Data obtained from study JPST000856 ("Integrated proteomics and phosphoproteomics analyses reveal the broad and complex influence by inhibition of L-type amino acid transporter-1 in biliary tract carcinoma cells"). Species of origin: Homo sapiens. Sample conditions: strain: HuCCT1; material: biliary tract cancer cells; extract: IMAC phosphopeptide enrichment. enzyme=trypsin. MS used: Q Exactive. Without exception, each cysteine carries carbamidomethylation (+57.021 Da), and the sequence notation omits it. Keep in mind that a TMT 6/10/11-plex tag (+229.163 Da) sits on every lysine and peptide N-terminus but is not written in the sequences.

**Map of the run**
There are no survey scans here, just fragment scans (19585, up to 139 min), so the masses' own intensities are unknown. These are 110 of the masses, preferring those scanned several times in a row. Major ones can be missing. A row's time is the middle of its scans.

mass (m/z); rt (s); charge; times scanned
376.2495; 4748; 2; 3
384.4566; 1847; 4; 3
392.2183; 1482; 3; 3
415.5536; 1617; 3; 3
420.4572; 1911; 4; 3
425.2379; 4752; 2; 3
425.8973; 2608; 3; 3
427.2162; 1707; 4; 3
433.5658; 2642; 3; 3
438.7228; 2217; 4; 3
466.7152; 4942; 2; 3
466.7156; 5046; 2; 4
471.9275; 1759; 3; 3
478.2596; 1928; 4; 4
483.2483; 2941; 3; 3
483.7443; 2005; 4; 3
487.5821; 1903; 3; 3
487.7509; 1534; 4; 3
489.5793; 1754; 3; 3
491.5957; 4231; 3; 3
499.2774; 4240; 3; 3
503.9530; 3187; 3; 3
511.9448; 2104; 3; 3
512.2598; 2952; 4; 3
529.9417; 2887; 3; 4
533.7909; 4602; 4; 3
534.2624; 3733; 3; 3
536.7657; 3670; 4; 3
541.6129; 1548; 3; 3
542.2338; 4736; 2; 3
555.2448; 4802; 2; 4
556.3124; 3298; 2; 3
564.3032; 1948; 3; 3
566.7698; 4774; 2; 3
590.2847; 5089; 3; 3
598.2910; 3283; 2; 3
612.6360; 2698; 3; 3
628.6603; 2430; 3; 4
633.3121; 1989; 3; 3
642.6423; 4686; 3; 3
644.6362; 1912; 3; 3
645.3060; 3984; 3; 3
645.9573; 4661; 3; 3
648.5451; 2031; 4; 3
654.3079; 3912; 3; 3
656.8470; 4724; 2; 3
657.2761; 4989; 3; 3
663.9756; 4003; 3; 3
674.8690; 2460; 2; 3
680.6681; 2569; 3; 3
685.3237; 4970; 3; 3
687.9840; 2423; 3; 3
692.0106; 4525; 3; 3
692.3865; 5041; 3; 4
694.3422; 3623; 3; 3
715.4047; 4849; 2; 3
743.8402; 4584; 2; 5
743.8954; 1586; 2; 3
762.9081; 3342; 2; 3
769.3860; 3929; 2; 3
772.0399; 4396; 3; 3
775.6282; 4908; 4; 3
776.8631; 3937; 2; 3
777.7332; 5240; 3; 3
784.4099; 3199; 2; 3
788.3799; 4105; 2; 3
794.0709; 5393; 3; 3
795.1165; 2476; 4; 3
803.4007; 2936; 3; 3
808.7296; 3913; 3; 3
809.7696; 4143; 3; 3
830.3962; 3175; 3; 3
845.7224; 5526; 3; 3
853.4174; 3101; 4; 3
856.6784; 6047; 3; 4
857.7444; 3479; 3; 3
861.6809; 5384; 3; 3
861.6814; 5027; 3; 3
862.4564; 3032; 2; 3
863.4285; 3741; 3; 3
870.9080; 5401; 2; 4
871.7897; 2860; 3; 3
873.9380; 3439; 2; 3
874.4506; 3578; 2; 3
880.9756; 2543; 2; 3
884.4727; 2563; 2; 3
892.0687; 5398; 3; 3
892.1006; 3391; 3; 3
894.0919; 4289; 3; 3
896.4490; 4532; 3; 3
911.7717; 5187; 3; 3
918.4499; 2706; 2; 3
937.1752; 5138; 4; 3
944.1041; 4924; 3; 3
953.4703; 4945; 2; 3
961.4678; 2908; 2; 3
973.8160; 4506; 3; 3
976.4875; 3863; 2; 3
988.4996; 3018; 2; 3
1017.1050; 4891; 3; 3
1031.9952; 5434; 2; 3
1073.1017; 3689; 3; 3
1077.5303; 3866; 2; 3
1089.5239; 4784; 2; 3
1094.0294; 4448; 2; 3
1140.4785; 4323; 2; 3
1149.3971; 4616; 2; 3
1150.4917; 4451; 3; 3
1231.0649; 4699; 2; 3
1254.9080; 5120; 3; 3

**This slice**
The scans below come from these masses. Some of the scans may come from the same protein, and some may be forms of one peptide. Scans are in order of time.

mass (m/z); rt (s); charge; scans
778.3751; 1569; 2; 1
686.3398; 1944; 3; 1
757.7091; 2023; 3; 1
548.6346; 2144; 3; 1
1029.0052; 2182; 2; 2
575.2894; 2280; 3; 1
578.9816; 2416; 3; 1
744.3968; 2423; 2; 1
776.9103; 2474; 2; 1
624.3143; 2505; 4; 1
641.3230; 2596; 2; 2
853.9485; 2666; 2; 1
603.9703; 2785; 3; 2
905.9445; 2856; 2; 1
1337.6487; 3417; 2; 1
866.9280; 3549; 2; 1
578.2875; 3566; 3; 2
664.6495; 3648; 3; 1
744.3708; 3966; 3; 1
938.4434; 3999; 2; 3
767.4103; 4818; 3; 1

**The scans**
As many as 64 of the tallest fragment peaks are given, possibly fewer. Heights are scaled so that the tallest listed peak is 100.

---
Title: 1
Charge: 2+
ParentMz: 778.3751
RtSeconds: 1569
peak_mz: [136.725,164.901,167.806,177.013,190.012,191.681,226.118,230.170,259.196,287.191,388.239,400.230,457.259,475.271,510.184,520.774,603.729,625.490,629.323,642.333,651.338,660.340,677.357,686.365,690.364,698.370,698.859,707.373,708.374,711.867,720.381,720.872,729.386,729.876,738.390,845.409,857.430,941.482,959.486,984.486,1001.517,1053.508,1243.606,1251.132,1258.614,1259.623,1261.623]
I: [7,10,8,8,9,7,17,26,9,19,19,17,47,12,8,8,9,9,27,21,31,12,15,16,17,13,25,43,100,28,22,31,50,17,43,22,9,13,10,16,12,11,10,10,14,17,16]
Marked peaks: y3 +PQR (400.230) | y9 (1001.517) | b1 +G (287.191) | b2 +T (388.239) | y9-NH3 (984.486) | b3-H3PO4 (457.259) | b11-H3PO4^2 (642.333) | a1 (259.196) | precursor-H3PO4^2 (729.386) | tag ion (230.170)
Putative peptide: GTS(+79.97)PSSSSRPQR
Conf.: 75%
From: Nuclear pore complex protein Nup93 (NUP93, Q8N1F7), if the peptide is right

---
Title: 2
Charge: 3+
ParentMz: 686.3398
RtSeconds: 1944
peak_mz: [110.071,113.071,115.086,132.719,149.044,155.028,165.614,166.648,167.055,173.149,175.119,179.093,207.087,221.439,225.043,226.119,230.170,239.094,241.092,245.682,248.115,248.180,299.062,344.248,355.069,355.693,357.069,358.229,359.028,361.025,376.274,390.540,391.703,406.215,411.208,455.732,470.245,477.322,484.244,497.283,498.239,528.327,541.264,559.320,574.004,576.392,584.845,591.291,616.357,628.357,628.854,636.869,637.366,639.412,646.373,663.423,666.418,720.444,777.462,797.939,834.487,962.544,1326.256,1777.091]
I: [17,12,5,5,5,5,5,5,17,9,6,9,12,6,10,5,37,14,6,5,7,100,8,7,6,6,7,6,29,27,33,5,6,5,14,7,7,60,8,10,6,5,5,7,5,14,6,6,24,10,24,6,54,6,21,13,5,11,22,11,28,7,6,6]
Marked peaks: y1 +K (376.274) | y2 +T (477.322) | y3 +V (576.392) | y4 +S (663.423) | y5 +G (720.444) | y6 +G (777.462) | y7 +G (834.487) | y8 +Q (962.544) | imm H (110.071) | tag ion (230.170)
Putative peptide: ASSHS(+79.97)SQTQGGGSVTK
Conf.: 40%
Lower-ranked matches: ASS(+79.97)HSSQTQGGGSVTK, 30%; AS(+79.97)SHSSQTQGGGSVTK, 15%; ASSHSS(+79.97)QTQGGGSVTK, 10%
From: Prelamin-A/C (LMNA, P02545)

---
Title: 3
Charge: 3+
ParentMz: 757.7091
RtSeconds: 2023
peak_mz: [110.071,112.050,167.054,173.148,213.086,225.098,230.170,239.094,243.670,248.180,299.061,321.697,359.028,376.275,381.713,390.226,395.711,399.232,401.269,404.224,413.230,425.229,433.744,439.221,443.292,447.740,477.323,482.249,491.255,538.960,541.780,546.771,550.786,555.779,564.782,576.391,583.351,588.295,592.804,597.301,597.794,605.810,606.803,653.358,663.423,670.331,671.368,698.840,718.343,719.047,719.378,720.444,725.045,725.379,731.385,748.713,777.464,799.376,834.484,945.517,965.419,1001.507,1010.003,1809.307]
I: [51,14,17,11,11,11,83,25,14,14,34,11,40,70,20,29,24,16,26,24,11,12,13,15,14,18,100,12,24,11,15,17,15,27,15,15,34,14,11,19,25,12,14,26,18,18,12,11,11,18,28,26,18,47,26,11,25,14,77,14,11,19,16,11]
Marked peaks: y1 +K (376.275) | y2 +T (477.323) | y3 +V (576.391) | y4 +S (663.423) | y5 +G (720.444) | y6 +G (777.464) | y7 +G (834.484) | b2 +GR (443.292) | b6^2 (413.230) | y8-NH3 (945.517) | b4-H2O (583.351) | b5-NH3 (671.368) | b6-H2O^2 (404.224) | b7-H2O^2 (447.740) | b8-H3PO4^2 (491.255) | b9-H3PO4^2 (555.779) | b11-H3PO4^2 (670.331) | b12-H3PO4^2 (698.840) | b15-H3PO4^2 (799.376) | precursor-H3PO4^3 (725.045) | internal-SH (225.098) | imm H (110.071) | tag ion (230.170)
Putative peptide: GRASSHSS(+79.97)Q(+0.98)TQGGGSVTK
Conf.: 55%
Lower-ranked matches: GRASSHSS(+79.97)QTQ(+0.98)GGGSVTK, 25%; GRASSHS(+79.97)SQTQGGGSVTK with an M+1 precursor, 5%
From: Prelamin-A/C (LMNA, P02545)

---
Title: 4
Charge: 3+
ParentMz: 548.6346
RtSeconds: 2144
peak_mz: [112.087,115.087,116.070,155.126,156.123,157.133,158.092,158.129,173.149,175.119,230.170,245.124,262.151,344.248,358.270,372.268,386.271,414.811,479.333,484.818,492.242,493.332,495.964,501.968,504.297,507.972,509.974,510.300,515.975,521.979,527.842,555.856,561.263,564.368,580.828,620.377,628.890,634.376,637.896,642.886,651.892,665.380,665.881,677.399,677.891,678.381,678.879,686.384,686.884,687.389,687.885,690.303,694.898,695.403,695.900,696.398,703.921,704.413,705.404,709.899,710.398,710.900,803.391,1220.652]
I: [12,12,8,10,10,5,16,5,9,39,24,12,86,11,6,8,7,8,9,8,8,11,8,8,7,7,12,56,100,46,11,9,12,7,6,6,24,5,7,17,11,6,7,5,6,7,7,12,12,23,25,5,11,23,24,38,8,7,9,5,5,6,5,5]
Marked peaks: y1 +R (175.119) | y2 +S (262.151) | y4 +TE (492.242) | b1 +R (386.271) | b2^2 +K (372.268) | b4^2 +LE (493.332) | y1-NH3 (158.092) | y2-NH3 (245.124) | y5-H3PO4 (561.263) | y6-H3PO4 (690.303) | y7-H3PO4 (803.391) | y8-H3PO4^2 (580.828) | b4-NH3^2 (484.818) | b5-H3PO4^2 (527.842) | b7-H3PO4^2 (642.886) | precursor-H3PO4^3 (515.975) | imm R-NH3 (112.087) | tag ion (230.170)
Putative peptide: RKLES(+79.97)TESR
Conf.: 99%
From: Prelamin-A/C (LMNA, P02545)

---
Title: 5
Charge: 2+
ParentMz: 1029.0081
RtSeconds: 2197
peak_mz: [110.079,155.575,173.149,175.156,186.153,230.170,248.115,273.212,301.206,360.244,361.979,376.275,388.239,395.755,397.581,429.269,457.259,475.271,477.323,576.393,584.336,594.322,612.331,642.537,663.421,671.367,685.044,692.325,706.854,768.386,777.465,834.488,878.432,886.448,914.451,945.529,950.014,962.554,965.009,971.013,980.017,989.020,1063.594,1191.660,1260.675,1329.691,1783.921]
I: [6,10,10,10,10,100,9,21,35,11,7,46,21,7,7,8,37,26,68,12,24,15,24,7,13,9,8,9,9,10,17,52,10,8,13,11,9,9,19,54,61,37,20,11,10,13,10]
Marked peaks: y1 +K (376.275) | y2 +T (477.323) | y3 +V (576.393) | y4 +S (663.421) | y6 +GG (777.465) | y7 +G (834.488) | y8 +Q (962.554) | y9 +T (1063.594) | y10 +Q (1191.660) | b1 +A (301.206) | b2 +S (388.239) | b3 +S (475.271) | b4 +H (612.331) | y8-NH3 (945.529) | y11-H3PO4 (1260.675) | b3-H2O (457.259) | b4-H2O (594.322) | b6-H3PO4 (768.386) | b13-H3PO4^2 (692.325) | a1 (273.212) | a2 (360.244) | a4 (584.336) | precursor-H3PO4^2 (980.017) | tag ion (230.170)
Putative peptide: ASSHSS(+79.97)QTQGGGSVTK
Conf.: 90%
Lower-ranked matches: ASSHS(+79.97)SQTQGGGSVTK, 5%
From: Prelamin-A/C (LMNA, P02545)

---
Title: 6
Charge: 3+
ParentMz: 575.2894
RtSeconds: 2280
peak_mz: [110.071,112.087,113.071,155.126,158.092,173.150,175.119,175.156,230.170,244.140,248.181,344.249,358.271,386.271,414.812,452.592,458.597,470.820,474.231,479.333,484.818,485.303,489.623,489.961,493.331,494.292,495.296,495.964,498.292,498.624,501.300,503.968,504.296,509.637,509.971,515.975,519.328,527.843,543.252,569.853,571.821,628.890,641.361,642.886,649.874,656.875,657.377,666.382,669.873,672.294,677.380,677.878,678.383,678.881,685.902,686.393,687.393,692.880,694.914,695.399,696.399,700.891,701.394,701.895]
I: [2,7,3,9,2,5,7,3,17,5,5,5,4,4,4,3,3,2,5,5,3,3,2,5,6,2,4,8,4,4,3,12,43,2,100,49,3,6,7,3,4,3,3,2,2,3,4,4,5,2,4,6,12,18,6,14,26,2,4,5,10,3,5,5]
Relative to scan 4, the neutral mass is about 79.96 Da heavier. Shared peaks include scan 4's b1, b4^2 and y1.
Marked peaks: y1 +R (175.119) | b1 +R (386.271) | b4^2 +KLE (493.331) | y1-NH3 (158.092) | y2-H3PO4 (244.140) | y4-H3PO4 (474.231) | b4-NH3^2 (484.818) | b5-H3PO4^2 (527.843) | b7-H3PO4^2 (642.886) | a1 (358.271) | imm R-NH3 (112.087) | tag ion (230.170)
Putative peptide: RKLES(+79.97)TES(+79.97)R
Conf.: 90%
From: Prelamin-A/C (LMNA, P02545)

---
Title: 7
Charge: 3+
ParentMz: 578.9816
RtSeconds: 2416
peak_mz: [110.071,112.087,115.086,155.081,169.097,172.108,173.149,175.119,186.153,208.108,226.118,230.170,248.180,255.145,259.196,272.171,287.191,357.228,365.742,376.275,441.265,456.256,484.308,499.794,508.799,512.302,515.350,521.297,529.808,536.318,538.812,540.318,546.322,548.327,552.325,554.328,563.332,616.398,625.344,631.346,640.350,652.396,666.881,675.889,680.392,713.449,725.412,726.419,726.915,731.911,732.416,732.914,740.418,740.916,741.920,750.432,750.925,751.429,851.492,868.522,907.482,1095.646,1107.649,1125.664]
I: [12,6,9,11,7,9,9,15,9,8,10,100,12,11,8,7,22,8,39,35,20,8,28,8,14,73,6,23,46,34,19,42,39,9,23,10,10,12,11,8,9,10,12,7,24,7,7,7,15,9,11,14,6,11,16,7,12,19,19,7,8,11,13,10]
Marked peaks: y1 +K (376.275) | y4^2 +PTR (365.742) | b1 +G (287.191) | b3 +PG (441.265) | b4 +A (512.302) | b6 +PA (680.392) | b7 +A (751.429) | y2-NH3 (515.350) | y3-NH3 (616.398) | y4-NH3 (713.449) | y4-NH3^2 (357.228) | y9-H3PO4 (1125.664) | y9-H3PO4^2 (563.332) | y12-H3PO4^2 (675.889) | b9-H3PO4 (907.482) | b12-H3PO4^2 (631.346) | a1 (259.196) | a4 (484.308) | a6 (652.396) | precursor-H3PO4^3 (546.322) | internal-PGA (226.118) | imm R-NH3 (112.087) | tag ion (230.170)
Putative peptide: GPGAPAASS(+79.97)PTRK
Conf.: 80%
Lower-ranked matches: GPGAPAAS(+79.97)SPTRK, 20%
From: Beta/gamma crystallin domain-containing protein 2 (CRYBG2, Q8N1P7)

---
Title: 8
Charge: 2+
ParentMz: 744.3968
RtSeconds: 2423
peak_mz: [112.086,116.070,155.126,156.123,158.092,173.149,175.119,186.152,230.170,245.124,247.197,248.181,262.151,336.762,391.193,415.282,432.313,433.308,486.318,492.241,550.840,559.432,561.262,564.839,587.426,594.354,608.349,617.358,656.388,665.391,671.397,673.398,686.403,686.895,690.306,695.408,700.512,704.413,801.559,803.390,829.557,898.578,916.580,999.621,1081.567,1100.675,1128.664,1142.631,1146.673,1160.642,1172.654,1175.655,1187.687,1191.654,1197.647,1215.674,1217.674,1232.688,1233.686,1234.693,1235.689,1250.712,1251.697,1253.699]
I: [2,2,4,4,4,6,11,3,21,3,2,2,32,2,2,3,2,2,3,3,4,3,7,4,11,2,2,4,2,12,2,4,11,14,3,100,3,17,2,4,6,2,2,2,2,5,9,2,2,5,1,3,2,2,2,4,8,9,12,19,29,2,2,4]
Compared with scan 4, the neutral mass is about 156.10 Da lighter. The peaks in common include that scan's y1, y2 and y4.
Marked peaks: y1 +R (175.119) | y2 +S (262.151) | y3 +E (391.193) | y4 +T (492.241) | b1 +K (587.426) | b2 +L (700.512) | b3 +E (829.557) | y1-NH3 (158.092) | y2-NH3 (245.124) | y5-H3PO4 (561.262) | y6-H3PO4 (690.306) | y7-H3PO4 (803.390) | b4-H3PO4 (898.578) | b5-H3PO4 (999.621) | b6-H3PO4 (1128.664) | b6-H3PO4^2 (564.839) | b7-H3PO4^2 (608.349) | a1 (559.432) | a3 (801.559) | precursor-H3PO4^2 (695.408) | imm R-NH3 (112.086) | tag ion (230.170)
Putative peptide: KLES(+79.97)TESR
Conf.: 90%
Lower-ranked matches: KLEST(+79.97)ESR, 10%
From: Prelamin-A/C (LMNA, P02545)

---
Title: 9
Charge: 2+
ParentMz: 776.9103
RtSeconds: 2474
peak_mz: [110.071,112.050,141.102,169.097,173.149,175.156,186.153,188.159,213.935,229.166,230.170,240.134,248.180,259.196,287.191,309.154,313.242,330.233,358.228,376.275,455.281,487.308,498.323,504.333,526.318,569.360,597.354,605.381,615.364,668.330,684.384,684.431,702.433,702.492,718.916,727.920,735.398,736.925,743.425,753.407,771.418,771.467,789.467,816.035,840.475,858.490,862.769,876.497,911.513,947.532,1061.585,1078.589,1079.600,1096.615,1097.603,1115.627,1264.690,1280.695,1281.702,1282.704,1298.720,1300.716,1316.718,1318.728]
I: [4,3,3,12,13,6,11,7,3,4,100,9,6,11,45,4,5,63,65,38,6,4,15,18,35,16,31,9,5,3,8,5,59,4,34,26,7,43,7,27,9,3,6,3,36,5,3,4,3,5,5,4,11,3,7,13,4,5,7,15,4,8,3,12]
Marked peaks: y1 +K (376.275) | y2 +Q (504.333) | y3 +T (605.381) | y4 +P (702.433) | b1 +G (287.191) | b2 +A (358.228) | b3 +P (455.281) | b4 +A (526.318) | b5 +A (597.354) | b6 +S (684.384) | y2-NH3 (487.308) | y6-H3PO4 (858.490) | y9-H3PO4 (1097.603) | b7-H3PO4 (753.407) | a1 (259.196) | a2 (330.233) | a4 (498.323) | a5 (569.360) | precursor-H3PO4^2 (727.920) | internal-AP-CO (141.102) | internal-AP (169.097) | internal-APA (240.134) | tag ion (230.170)
Putative peptide: GAPAASS(+79.97)PTQK
Conf.: 80%
Lower-ranked matches: GAPAAS(+79.97)SPTQK, 20%
From: Beta/gamma crystallin domain-containing protein 2 (CRYBG2, Q8N1P7)

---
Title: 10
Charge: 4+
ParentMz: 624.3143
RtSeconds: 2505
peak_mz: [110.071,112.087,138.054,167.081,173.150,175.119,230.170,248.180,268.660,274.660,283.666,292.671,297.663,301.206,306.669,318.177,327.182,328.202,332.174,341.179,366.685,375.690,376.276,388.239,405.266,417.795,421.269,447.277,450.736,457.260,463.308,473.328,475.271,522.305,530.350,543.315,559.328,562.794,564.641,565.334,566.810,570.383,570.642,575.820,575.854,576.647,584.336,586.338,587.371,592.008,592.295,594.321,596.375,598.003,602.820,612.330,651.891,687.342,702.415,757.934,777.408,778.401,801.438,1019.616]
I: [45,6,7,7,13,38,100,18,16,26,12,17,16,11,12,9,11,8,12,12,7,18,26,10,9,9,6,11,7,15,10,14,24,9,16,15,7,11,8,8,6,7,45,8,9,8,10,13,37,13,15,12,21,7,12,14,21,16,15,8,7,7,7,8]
Marked peaks: y1 +K (376.276) | y3^2 +TK (417.795) | b1 +A (301.206) | b2 +S (388.239) | b3 +S (475.271) | b4 +H (612.330) | b4^2 (306.669) | y6-H3PO4^2 (530.350) | y8-H3PO4^2 (587.371) | b3-H2O (457.260) | b4-H2O (594.321) | b4-H2O^2 (297.663) | b5-H3PO4^2 (341.179) | a3 (447.277) | a4 (584.336) | imm H (110.071) | tag ion (230.170)
Putative peptide: ASSHS(+79.97)SQTQGGGS(+79.97)VTKK
Conf.: 50%
Lower-ranked matches: ASSHS(+79.97)S(+79.97)QTQGGGSVTKK, 20%; ASSHS(+79.97)SQT(+79.97)QGGGSVTKK, 15%; ASSHSS(+79.97)QTQGGGS(+79.97)VTKK, 5%
From: Prelamin-A/C (LMNA, P02545)

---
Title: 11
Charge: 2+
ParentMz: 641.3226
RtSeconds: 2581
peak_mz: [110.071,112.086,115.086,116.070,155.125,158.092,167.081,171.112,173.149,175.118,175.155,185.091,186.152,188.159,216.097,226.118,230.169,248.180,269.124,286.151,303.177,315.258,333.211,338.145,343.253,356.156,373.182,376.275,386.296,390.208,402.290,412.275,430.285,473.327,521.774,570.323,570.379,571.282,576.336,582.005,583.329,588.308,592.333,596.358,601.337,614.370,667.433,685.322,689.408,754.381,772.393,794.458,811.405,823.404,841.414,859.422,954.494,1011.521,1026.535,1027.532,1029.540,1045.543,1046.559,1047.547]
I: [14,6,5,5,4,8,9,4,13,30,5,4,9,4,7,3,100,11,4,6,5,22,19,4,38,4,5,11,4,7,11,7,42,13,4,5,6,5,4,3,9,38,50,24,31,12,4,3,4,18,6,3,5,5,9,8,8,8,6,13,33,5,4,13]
Marked peaks: y1 +R (175.118) | y2 +Q (303.177) | y3 +S (390.208) | y5 +PT (588.308) | b1 +L (343.253) | b2 +S (430.285) | y1-NH3 (158.092) | y2-NH3 (286.151) | y3-NH3 (373.182) | y5-NH3 (571.282) | y7-H3PO4 (754.381) | y8-H3PO4 (841.414) | b2-H2O (412.275) | b4-H3PO4 (596.358) | b6-H3PO4 (794.458) | a1 (315.258) | a2 (402.290) | precursor-H3PO4^2 (592.333) | internal-SP-H2O (167.081) | internal-SP (185.091) | internal-SQ (216.097) | imm R-NH3 (112.086) | tag ion (230.169)
Putative peptide: LSPS(+79.97)PTSQR
Conf.: 95%
From: Prelamin-A/C (LMNA, P02545)

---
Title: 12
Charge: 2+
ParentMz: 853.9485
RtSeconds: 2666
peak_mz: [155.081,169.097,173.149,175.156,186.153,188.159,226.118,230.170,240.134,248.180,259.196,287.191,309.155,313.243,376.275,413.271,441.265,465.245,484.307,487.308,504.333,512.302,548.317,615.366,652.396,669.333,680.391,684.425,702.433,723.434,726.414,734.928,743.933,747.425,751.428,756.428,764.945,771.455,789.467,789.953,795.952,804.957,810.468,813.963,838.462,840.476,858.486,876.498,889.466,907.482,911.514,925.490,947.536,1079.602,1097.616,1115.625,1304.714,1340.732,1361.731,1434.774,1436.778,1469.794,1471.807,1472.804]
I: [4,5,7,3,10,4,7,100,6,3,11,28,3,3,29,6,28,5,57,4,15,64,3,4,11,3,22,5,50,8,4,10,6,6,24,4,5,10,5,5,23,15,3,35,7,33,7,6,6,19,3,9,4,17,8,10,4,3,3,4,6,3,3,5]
Marked peaks: y1 +K (376.275) | y2 +Q (504.333) | y4 +PT (702.433) | b1 +G (287.191) | b3 +PG (441.265) | b4 +A (512.302) | b6 +PA (680.391) | b7 +A (751.428) | b8 +S (838.462) | y2-NH3 (487.308) | y4-H2O (684.425) | y5-H3PO4 (771.455) | y6-H3PO4 (858.486) | y9-H3PO4 (1097.616) | b9-H3PO4 (907.482) | a1 (259.196) | a3 (413.271) | a4 (484.307) | a6 (652.396) | a7 (723.434) | a8 (810.468) | precursor-H3PO4^2 (804.957) | internal-PG (155.081) | internal-AP (169.097) | internal-PGA (226.118) | internal-APA (240.134) | internal-PGAPAA (465.245) | tag ion (230.170)
Putative peptide: GPGAPAASS(+79.97)PTQK
Conf.: 95%
From: Beta/gamma crystallin domain-containing protein 2 (CRYBG2, Q8N1P7)

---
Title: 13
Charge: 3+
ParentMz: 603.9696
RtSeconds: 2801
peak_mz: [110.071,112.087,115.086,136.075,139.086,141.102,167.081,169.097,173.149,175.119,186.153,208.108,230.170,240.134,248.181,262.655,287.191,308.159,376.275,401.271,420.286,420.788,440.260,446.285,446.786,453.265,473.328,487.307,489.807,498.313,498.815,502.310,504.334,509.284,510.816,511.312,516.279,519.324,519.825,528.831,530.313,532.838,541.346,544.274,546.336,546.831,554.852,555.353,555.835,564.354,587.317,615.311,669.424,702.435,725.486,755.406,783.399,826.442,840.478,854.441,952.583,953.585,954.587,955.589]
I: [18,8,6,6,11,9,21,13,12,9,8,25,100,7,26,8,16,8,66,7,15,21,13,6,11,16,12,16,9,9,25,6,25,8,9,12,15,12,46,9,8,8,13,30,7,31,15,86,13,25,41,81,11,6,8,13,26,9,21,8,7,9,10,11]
Marked peaks: y1 +K (376.275) | y2 +Q (504.334) | y4 +PT (702.435) | b1 +G (287.191) | b3 +PC (544.274) | b4 +A (615.311) | b6 +PA (783.399) | b7 +A (854.441) | y2-NH3 (487.307) | a3 (516.279) | a4 (587.317) | a6 (755.406) | a7 (826.442) | internal-APA (240.134) | tag ion (230.170)
Putative peptide: GPCAPAASS(+79.97)PTQK
Conf.: 80%
Lower-ranked matches: GPCAPAAS(+79.97)SPTQK, 15%
From: Beta/gamma crystallin domain-containing protein 2 (CRYBG2, Q8N1P7)

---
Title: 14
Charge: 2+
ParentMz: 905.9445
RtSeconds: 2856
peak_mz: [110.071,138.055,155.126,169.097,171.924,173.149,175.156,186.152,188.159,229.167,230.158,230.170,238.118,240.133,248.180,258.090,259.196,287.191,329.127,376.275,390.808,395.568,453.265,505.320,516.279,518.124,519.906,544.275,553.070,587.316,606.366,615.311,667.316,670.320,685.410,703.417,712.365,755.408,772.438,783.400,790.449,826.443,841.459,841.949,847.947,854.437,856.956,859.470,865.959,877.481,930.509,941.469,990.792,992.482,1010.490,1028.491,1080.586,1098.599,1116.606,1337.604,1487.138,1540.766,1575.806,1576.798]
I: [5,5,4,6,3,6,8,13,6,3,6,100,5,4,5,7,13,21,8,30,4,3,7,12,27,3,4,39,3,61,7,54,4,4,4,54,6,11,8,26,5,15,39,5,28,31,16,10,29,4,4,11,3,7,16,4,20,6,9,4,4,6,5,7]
Marked peaks: y1 +K (376.275) | y2 +Q(+0.98) (505.320) | b1 +G (287.191) | b3 +PC (544.275) | b4 +A (615.311) | b5 +P (712.365) | b6 +A (783.400) | b7 +A (854.437) | b8 +S (941.469) | b9 +S (1028.491) | y4-H3PO4 (685.410) | y5-H3PO4 (772.438) | y6-H3PO4 (859.470) | y7-H3PO4 (930.509) | y9-H3PO4 (1098.599) | b9-H2O (1010.490) | a1 (259.196) | a3 (516.279) | a4 (587.316) | a6 (755.408) | a7 (826.443) | precursor-H3PO4^2 (856.956) | internal-APA (240.133) | internal-PCA (329.127) | tag ion (230.170)
Putative peptide: GPCAPAASSPT(+79.97)Q(+0.98)K
Conf.: 90%
From: Beta/gamma crystallin domain-containing protein 2 (CRYBG2, Q8N1P7)

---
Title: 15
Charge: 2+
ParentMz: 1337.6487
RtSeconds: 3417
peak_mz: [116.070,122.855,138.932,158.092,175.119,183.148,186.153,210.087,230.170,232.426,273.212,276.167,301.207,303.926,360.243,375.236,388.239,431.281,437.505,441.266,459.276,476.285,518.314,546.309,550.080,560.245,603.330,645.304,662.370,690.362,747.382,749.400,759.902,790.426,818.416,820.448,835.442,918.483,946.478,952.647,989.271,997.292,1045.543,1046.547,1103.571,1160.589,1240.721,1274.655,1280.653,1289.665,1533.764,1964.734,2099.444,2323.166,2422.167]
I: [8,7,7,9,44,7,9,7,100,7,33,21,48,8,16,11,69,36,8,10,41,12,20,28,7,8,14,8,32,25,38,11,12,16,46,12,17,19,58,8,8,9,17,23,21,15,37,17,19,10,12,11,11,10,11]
Marked peaks: y1 +R (175.119) | y2 +T (276.167) | y3 +V (375.236) | y4 +T (476.285) | y8 (820.448) | b1 +A (301.207) | b2 +S (388.239) | b3 +A (459.276) | b4 +S (546.309) | b5 +G (603.330) | b6 +S (690.362) | b7 +G (747.382) | b8 +A (818.416) | b9 +Q (946.478) | b10 +V (1045.543) | y1-NH3 (158.092) | b3-H2O (441.266) | a1 (273.212) | a2 (360.243) | a3 (431.281) | a4 (518.314) | a6 (662.370) | a8 (790.426) | a9 (918.483) | tag ion (230.170)
Putative peptide: ASASGSGAQVGGPISSGSS(+79.97)ASSVTVTR
Conf.: 30%
Lower-ranked matches: ASASGSGAQVGGPIS(+79.97)SGSSASSVTVTR, 20%; ASASGSGAQVGGPISS(+79.97)GSSASSVTVTR, 20%; ASASGSGAQVGGPISSGS(+79.97)SASSVTVTR, 20%
From: Prelamin-A/C (LMNA, P02545)

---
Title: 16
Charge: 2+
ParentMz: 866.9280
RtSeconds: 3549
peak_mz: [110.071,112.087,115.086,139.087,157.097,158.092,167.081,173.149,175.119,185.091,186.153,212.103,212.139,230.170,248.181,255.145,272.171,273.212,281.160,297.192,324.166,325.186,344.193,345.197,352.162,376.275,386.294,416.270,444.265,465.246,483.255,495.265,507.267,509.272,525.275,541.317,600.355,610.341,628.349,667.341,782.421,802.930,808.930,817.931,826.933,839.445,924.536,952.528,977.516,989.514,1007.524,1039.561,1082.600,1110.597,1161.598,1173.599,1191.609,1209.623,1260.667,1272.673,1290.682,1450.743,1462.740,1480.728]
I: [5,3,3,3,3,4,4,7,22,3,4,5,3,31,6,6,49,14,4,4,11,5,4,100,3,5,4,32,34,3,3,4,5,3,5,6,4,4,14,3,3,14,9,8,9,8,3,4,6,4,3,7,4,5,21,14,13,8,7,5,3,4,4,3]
Marked peaks: y1 +R (175.119) | y2 +P (272.171) | b1 +D (345.197) | b2 +V (444.265) | b3 +P (541.317) | b4 +S (628.349) | b6 +PG (782.421) | b7 +G (839.445) | b8 +L (952.528) | b9 +S (1039.561) | b10 +A (1110.597) | y1-NH3 (158.092) | y2-NH3 (255.145) | y5-H3PO4 (525.275) | y11-H3PO4 (1007.524) | y13-H3PO4 (1191.609) | y14-H3PO4 (1290.682) | b4-H2O (610.341) | a2 (416.270) | a4 (600.355) | a8 (924.536) | a10 (1082.600) | precursor-H3PO4^2 (817.931) | internal-PS-CO (157.097) | internal-PS-H2O (167.081) | internal-PS (185.091) | internal-PGG (212.103) | internal-PGGL (325.186) | internal-PGGLSA (483.255) | internal-PSPGGL (509.272) | imm R-NH3 (112.087) | tag ion (230.170)
Putative peptide: DVPSPGGLSAPSS(+79.97)PR
Conf.: 95%
From: Beta/gamma crystallin domain-containing protein 2 (CRYBG2, Q8N1P7)

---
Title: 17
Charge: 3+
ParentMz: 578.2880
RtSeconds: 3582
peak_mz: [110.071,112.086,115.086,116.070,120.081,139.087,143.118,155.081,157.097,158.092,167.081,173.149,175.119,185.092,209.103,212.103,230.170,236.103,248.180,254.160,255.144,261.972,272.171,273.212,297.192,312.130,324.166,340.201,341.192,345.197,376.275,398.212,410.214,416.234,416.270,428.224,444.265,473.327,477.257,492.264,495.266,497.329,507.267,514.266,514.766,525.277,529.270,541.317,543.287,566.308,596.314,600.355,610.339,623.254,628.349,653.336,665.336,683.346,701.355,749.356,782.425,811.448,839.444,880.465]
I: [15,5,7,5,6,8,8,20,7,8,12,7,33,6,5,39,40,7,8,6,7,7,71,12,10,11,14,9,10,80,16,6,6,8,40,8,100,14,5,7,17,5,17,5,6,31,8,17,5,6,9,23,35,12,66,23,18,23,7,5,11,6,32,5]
Same neutral mass as scan 16, at another charge. Recurring here: that scan's b1, b2, b3, b4, b6, b7, y1 and y2.
Marked peaks: y1 +R (175.119) | y2 +P (272.171) | y5 +PSS(+79.97) (623.254) | y5^2 (312.130) | b1 +D (345.197) | b2 +V (444.265) | b3 +P (541.317) | b4 +S (628.349) | b6 +PG (782.425) | b7 +G (839.444) | y1-NH3 (158.092) | y2-H2O (254.160) | y2-NH3 (255.144) | y3-H3PO4 (341.192) | y4-H3PO4 (428.224) | y5-H3PO4 (525.277) | y6-H3PO4 (596.314) | y7-H3PO4 (683.346) | b4-H2O (610.339) | a2 (416.270) | a4 (600.355) | a7 (811.448) | internal-PG (155.081) | internal-PS-CO (157.097) | internal-PS-H2O (167.081) | internal-PS (185.092) | internal-PGG (212.103) | imm R-NH3 (112.086) | tag ion (230.170)
Putative peptide: DVPSPGGLSAPSS(+79.97)PR
Conf.: 98%
From: Beta/gamma crystallin domain-containing protein 2 (CRYBG2, Q8N1P7)

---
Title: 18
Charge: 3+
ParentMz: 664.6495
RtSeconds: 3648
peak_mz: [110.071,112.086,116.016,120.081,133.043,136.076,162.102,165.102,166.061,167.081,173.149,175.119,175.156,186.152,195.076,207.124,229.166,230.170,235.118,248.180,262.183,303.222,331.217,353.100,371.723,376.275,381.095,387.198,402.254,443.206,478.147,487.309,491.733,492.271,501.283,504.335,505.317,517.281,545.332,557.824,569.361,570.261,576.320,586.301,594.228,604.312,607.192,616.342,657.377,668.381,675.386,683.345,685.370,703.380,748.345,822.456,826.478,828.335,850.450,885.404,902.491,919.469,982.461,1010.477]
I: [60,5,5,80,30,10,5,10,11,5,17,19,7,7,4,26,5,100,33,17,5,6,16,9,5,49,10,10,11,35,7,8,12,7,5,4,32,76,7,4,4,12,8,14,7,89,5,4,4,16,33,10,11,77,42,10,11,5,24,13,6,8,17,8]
Marked peaks: y1 +K (376.275) | y2 +E (505.317) | y3 +Y(+79.97) (748.345) | y4 +H (885.404) | y4^2 (443.206) | y5 +P (982.461) | y5^2 (491.733) | b1 +T (331.217) | b2 +A (402.254) | b3 +D (517.281) | b4 +S (604.312) | b5 +V (703.380) | b6 +F (850.450) | b7 +C (1010.477) | y2-H2O (487.309) | b4-H2O (586.301) | b5-H2O (685.370) | a1 (303.222) | a4 (576.320) | a5 (675.386) | a6 (822.456) | internal-PH-CO (207.124) | internal-PH (235.118) | internal-HY(+79.97)-CO (353.100) | internal-HY(+79.97) (381.095) | internal-PHY(+79.97) (478.147) | internal-PHY(+79.97)E (607.192) | imm H (110.071) | imm F (120.081) | imm C(cam) (133.043) | imm Y (136.076) | tag ion (230.170)
Putative peptide: TADSVFCPHY(+79.97)EK
Conf.: 99%
From: Ephrin-B2 (EFNB2, P52799)

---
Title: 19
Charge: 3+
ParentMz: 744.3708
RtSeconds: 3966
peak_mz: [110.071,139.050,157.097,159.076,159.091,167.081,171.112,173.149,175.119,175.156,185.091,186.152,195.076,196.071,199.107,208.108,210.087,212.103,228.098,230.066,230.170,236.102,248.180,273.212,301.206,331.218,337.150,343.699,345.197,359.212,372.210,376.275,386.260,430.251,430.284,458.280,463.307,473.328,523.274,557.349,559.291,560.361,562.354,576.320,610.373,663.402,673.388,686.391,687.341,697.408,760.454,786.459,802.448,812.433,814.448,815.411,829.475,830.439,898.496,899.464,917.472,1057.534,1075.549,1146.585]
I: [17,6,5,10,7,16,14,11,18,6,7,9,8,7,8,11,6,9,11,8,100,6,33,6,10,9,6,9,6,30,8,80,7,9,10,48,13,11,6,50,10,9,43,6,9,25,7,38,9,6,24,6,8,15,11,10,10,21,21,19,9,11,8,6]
Marked peaks: y1 +K (376.275) | y2 +W (562.354) | y3 +T (663.402) | y4 +P (760.454) | b1 +E (359.212) | b2 +V (458.280) | b3 +V (557.349) | b4 +Q(+0.98) (686.391) | b6 +GS (830.439) | b7 +S (917.472) | y5-H2O (829.475) | b6-H2O (812.433) | b7-H2O (899.464) | b9-H3PO4 (1057.534) | a1 (331.218) | a2 (430.284) | a6 (802.448) | internal-SP-CO (157.097) | internal-SA (159.076) | internal-SP-H2O (167.081) | internal-PT-CO (171.112) | internal-SP (185.091) | internal-PT (199.107) | imm W (159.091) | tag ion (230.170)
Putative peptide: EVVQ(+0.98)GSSAS(+79.97)AASSPTWK
Conf.: 90%
From: Beta/gamma crystallin domain-containing protein 2 (CRYBG2, Q8N1P7)

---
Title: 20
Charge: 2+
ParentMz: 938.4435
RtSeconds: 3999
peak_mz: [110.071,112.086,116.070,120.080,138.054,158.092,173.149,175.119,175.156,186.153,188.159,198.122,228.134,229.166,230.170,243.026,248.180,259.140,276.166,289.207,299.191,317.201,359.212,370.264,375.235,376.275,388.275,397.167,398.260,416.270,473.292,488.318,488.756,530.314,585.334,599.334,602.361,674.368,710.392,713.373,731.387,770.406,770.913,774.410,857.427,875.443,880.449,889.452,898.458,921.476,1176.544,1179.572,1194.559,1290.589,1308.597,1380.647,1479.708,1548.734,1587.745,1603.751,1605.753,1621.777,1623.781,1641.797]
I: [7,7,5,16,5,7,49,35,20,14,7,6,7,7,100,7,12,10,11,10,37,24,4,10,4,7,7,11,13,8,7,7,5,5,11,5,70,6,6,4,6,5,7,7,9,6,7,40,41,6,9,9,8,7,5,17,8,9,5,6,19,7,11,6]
Marked peaks: y1 +R (175.119) | y2 +T (276.166) | y3 +V (375.235) | y4 +L (488.318) | y5 +N (602.361) | y7 +GD (774.410) | y8 +F (921.476) | y12 (1179.572) | b1 +S (317.201) | b2 +V (416.270) | b3 +G (473.292) | b4 +G (530.314) | y1-NH3 (158.092) | y2-NH3 (259.140) | y5-NH3 (585.334) | b2-H2O (398.260) | b5-H3PO4 (599.334) | b7-H3PO4 (713.373) | b8-H3PO4 (770.406) | b9-H3PO4 (857.427) | b12-H3PO4 (1176.544) | b13-H3PO4 (1290.589) | a1 (289.207) | a2 (388.275) | precursor-H3PO4^2 (889.452) | internal-NL (228.134) | imm R-NH3 (112.086) | imm F (120.080) | tag ion (230.170)
Putative peptide: SVGGS(+79.97)GGGSFGDNLVTR
Conf.: 65%
Lower-ranked matches: SVGGSGGGS(+79.97)FGDNLVTR, 30%; S(+79.97)VGGSGGGSFGDNLVTR, 5%
From: Prelamin-A/C (LMNA, P02545)

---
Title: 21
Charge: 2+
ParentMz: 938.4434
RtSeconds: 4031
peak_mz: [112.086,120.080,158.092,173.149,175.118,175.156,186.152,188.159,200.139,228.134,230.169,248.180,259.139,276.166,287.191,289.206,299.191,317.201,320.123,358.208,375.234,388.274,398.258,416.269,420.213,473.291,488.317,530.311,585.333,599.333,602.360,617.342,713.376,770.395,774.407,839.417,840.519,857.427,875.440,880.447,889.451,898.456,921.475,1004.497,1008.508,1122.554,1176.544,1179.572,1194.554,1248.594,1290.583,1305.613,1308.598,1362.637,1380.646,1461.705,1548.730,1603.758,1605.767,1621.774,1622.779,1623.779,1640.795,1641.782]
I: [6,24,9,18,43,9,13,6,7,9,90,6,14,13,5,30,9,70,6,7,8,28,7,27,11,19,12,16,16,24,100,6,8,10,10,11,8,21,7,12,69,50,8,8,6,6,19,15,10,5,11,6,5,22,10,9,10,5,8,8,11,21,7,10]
Marked peaks: y1 +R (175.118) | y2 +T (276.166) | y3 +V (375.234) | y4 +L (488.317) | y5 +N (602.360) | y7 +GD (774.407) | y8 +F (921.475) | y9 +S (1008.508) | y11 +GG (1122.554) | y12 +G (1179.572) | b1 +S (317.201) | b2 +V (416.269) | b3 +G (473.291) | b4 +G (530.311) | y1-NH3 (158.092) | y2-NH3 (259.139) | y3-NH3 (358.208) | y5-NH3 (585.333) | y13-H3PO4 (1248.594) | y14-H3PO4 (1305.613) | y15-H3PO4 (1362.637) | y16-H3PO4 (1461.705) | b2-H2O (398.258) | b5-H3PO4 (599.333) | b7-H3PO4 (713.376) | b8-H3PO4 (770.395) | b9-H3PO4 (857.427) | b10-H3PO4 (1004.497) | b12-H3PO4 (1176.544) | b13-H3PO4 (1290.583) | a1 (289.206) | a2 (388.274) | precursor-H3PO4^2 (889.451) | internal-NL-CO (200.139) | internal-NL (228.134) | internal-FGD (320.123) | imm R-NH3 (112.086) | imm F (120.080) | tag ion (230.169)
Putative peptide: SVGGS(+79.97)GGGSFGDNLVTR
Conf.: 99%
From: Prelamin-A/C (LMNA, P02545)

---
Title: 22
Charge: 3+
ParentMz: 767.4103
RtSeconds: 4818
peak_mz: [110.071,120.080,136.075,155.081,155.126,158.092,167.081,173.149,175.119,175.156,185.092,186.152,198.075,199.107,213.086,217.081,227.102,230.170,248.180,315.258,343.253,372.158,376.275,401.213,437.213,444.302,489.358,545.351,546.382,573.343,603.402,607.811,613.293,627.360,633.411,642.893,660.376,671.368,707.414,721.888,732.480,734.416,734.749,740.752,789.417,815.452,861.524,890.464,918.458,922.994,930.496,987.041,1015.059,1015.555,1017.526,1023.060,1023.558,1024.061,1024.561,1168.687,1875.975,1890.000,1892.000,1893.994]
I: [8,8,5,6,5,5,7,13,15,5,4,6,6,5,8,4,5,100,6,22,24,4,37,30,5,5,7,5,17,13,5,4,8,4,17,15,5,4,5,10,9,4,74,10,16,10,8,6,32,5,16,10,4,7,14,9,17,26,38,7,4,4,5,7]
Marked peaks: y1 +K (376.275) | y2 +I (489.358) | y3 +G (546.382) | y4 +S (633.411) | y5 +V (732.480) | y6 +E (861.524) | b1 +I (343.253) | b2 +T (444.302) | b3 +E (573.343) | b4 +S (660.376) | b5 +E (789.417) | b6 +E (918.458) | b7 +V (1017.526) | y10-H3PO4^2 (642.893) | y11-H3PO4^2 (707.414) | y13-H3PO4^2 (815.452) | y15-H3PO4^2 (930.496) | b10-H3PO4^2 (671.368) | a1 (315.258) | a3 (545.351) | a6 (890.464) | precursor-H3PO4^3 (734.749) | internal-ES (217.081) | tag ion (230.170)
Putative peptide: ITESEEVVS(+79.97)REVSGIK
Conf.: 99%
From: Prelamin-A/C (LMNA, P02545)

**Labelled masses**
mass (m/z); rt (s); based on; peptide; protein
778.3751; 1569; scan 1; GTS(+79.97)PSSSSRPQR (uncertain); NUP93, if the peptide is right
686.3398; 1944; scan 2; ASSHS(+79.97)SQTQGGGSVTK (site uncertain); LMNA
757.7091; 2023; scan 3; GRASSHSS(+79.97)Q(+0.98)TQGGGSVTK (modification uncertain); LMNA
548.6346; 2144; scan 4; RKLES(+79.97)TESR; LMNA
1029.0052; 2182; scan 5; ASSHSS(+79.97)QTQGGGSVTK (site uncertain); LMNA
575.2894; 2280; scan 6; RKLES(+79.97)TES(+79.97)R; LMNA
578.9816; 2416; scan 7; GPGAPAASS(+79.97)PTRK (site uncertain); CRYBG2
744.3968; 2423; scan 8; KLES(+79.97)TESR (site uncertain); LMNA
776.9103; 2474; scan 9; GAPAASS(+79.97)PTQK (site uncertain); CRYBG2
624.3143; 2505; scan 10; ASSHS(+79.97)SQTQGGGS(+79.97)VTKK (site uncertain); LMNA
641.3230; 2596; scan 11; LSPS(+79.97)PTSQR; LMNA
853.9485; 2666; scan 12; GPGAPAASS(+79.97)PTQK; CRYBG2
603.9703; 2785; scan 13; GPCAPAASS(+79.97)PTQK (site uncertain); CRYBG2
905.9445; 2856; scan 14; GPCAPAASSPT(+79.97)Q(+0.98)K; CRYBG2
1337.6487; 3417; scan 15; ASASGSGAQVGGPISSGSS(+79.97)ASSVTVTR (site uncertain); LMNA
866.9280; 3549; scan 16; DVPSPGGLSAPSS(+79.97)PR; CRYBG2
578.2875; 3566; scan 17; DVPSPGGLSAPSS(+79.97)PR; CRYBG2
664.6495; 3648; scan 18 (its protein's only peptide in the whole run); TADSVFCPHY(+79.97)EK; EFNB2 (rests on one peptide)
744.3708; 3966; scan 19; EVVQ(+0.98)GSSAS(+79.97)AASSPTWK; CRYBG2
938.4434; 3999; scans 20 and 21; SVGGS(+79.97)GGGSFGDNLVTR; LMNA
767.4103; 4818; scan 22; ITESEEVVS(+79.97)REVSGIK; LMNA

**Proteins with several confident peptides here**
- Scans 2, 3, 4, 5, 6, 8, 10, 11, 15, 20, 21 and 22: 9 peptides of Prelamin-A/C (LMNA, P02545). These scans cover residues 63-78, 389-397, 400-427, 598-624 and 628-644 of its 664 residues.
- Scans 7, 9, 12, 13, 14, 16, 17 and 19: 6 peptides of Beta/gamma crystallin domain-containing protein 2 (CRYBG2, Q8N1P7). These scans cover residues 429-443, 466-495, 500-512 and 602-614 of its 1661 residues.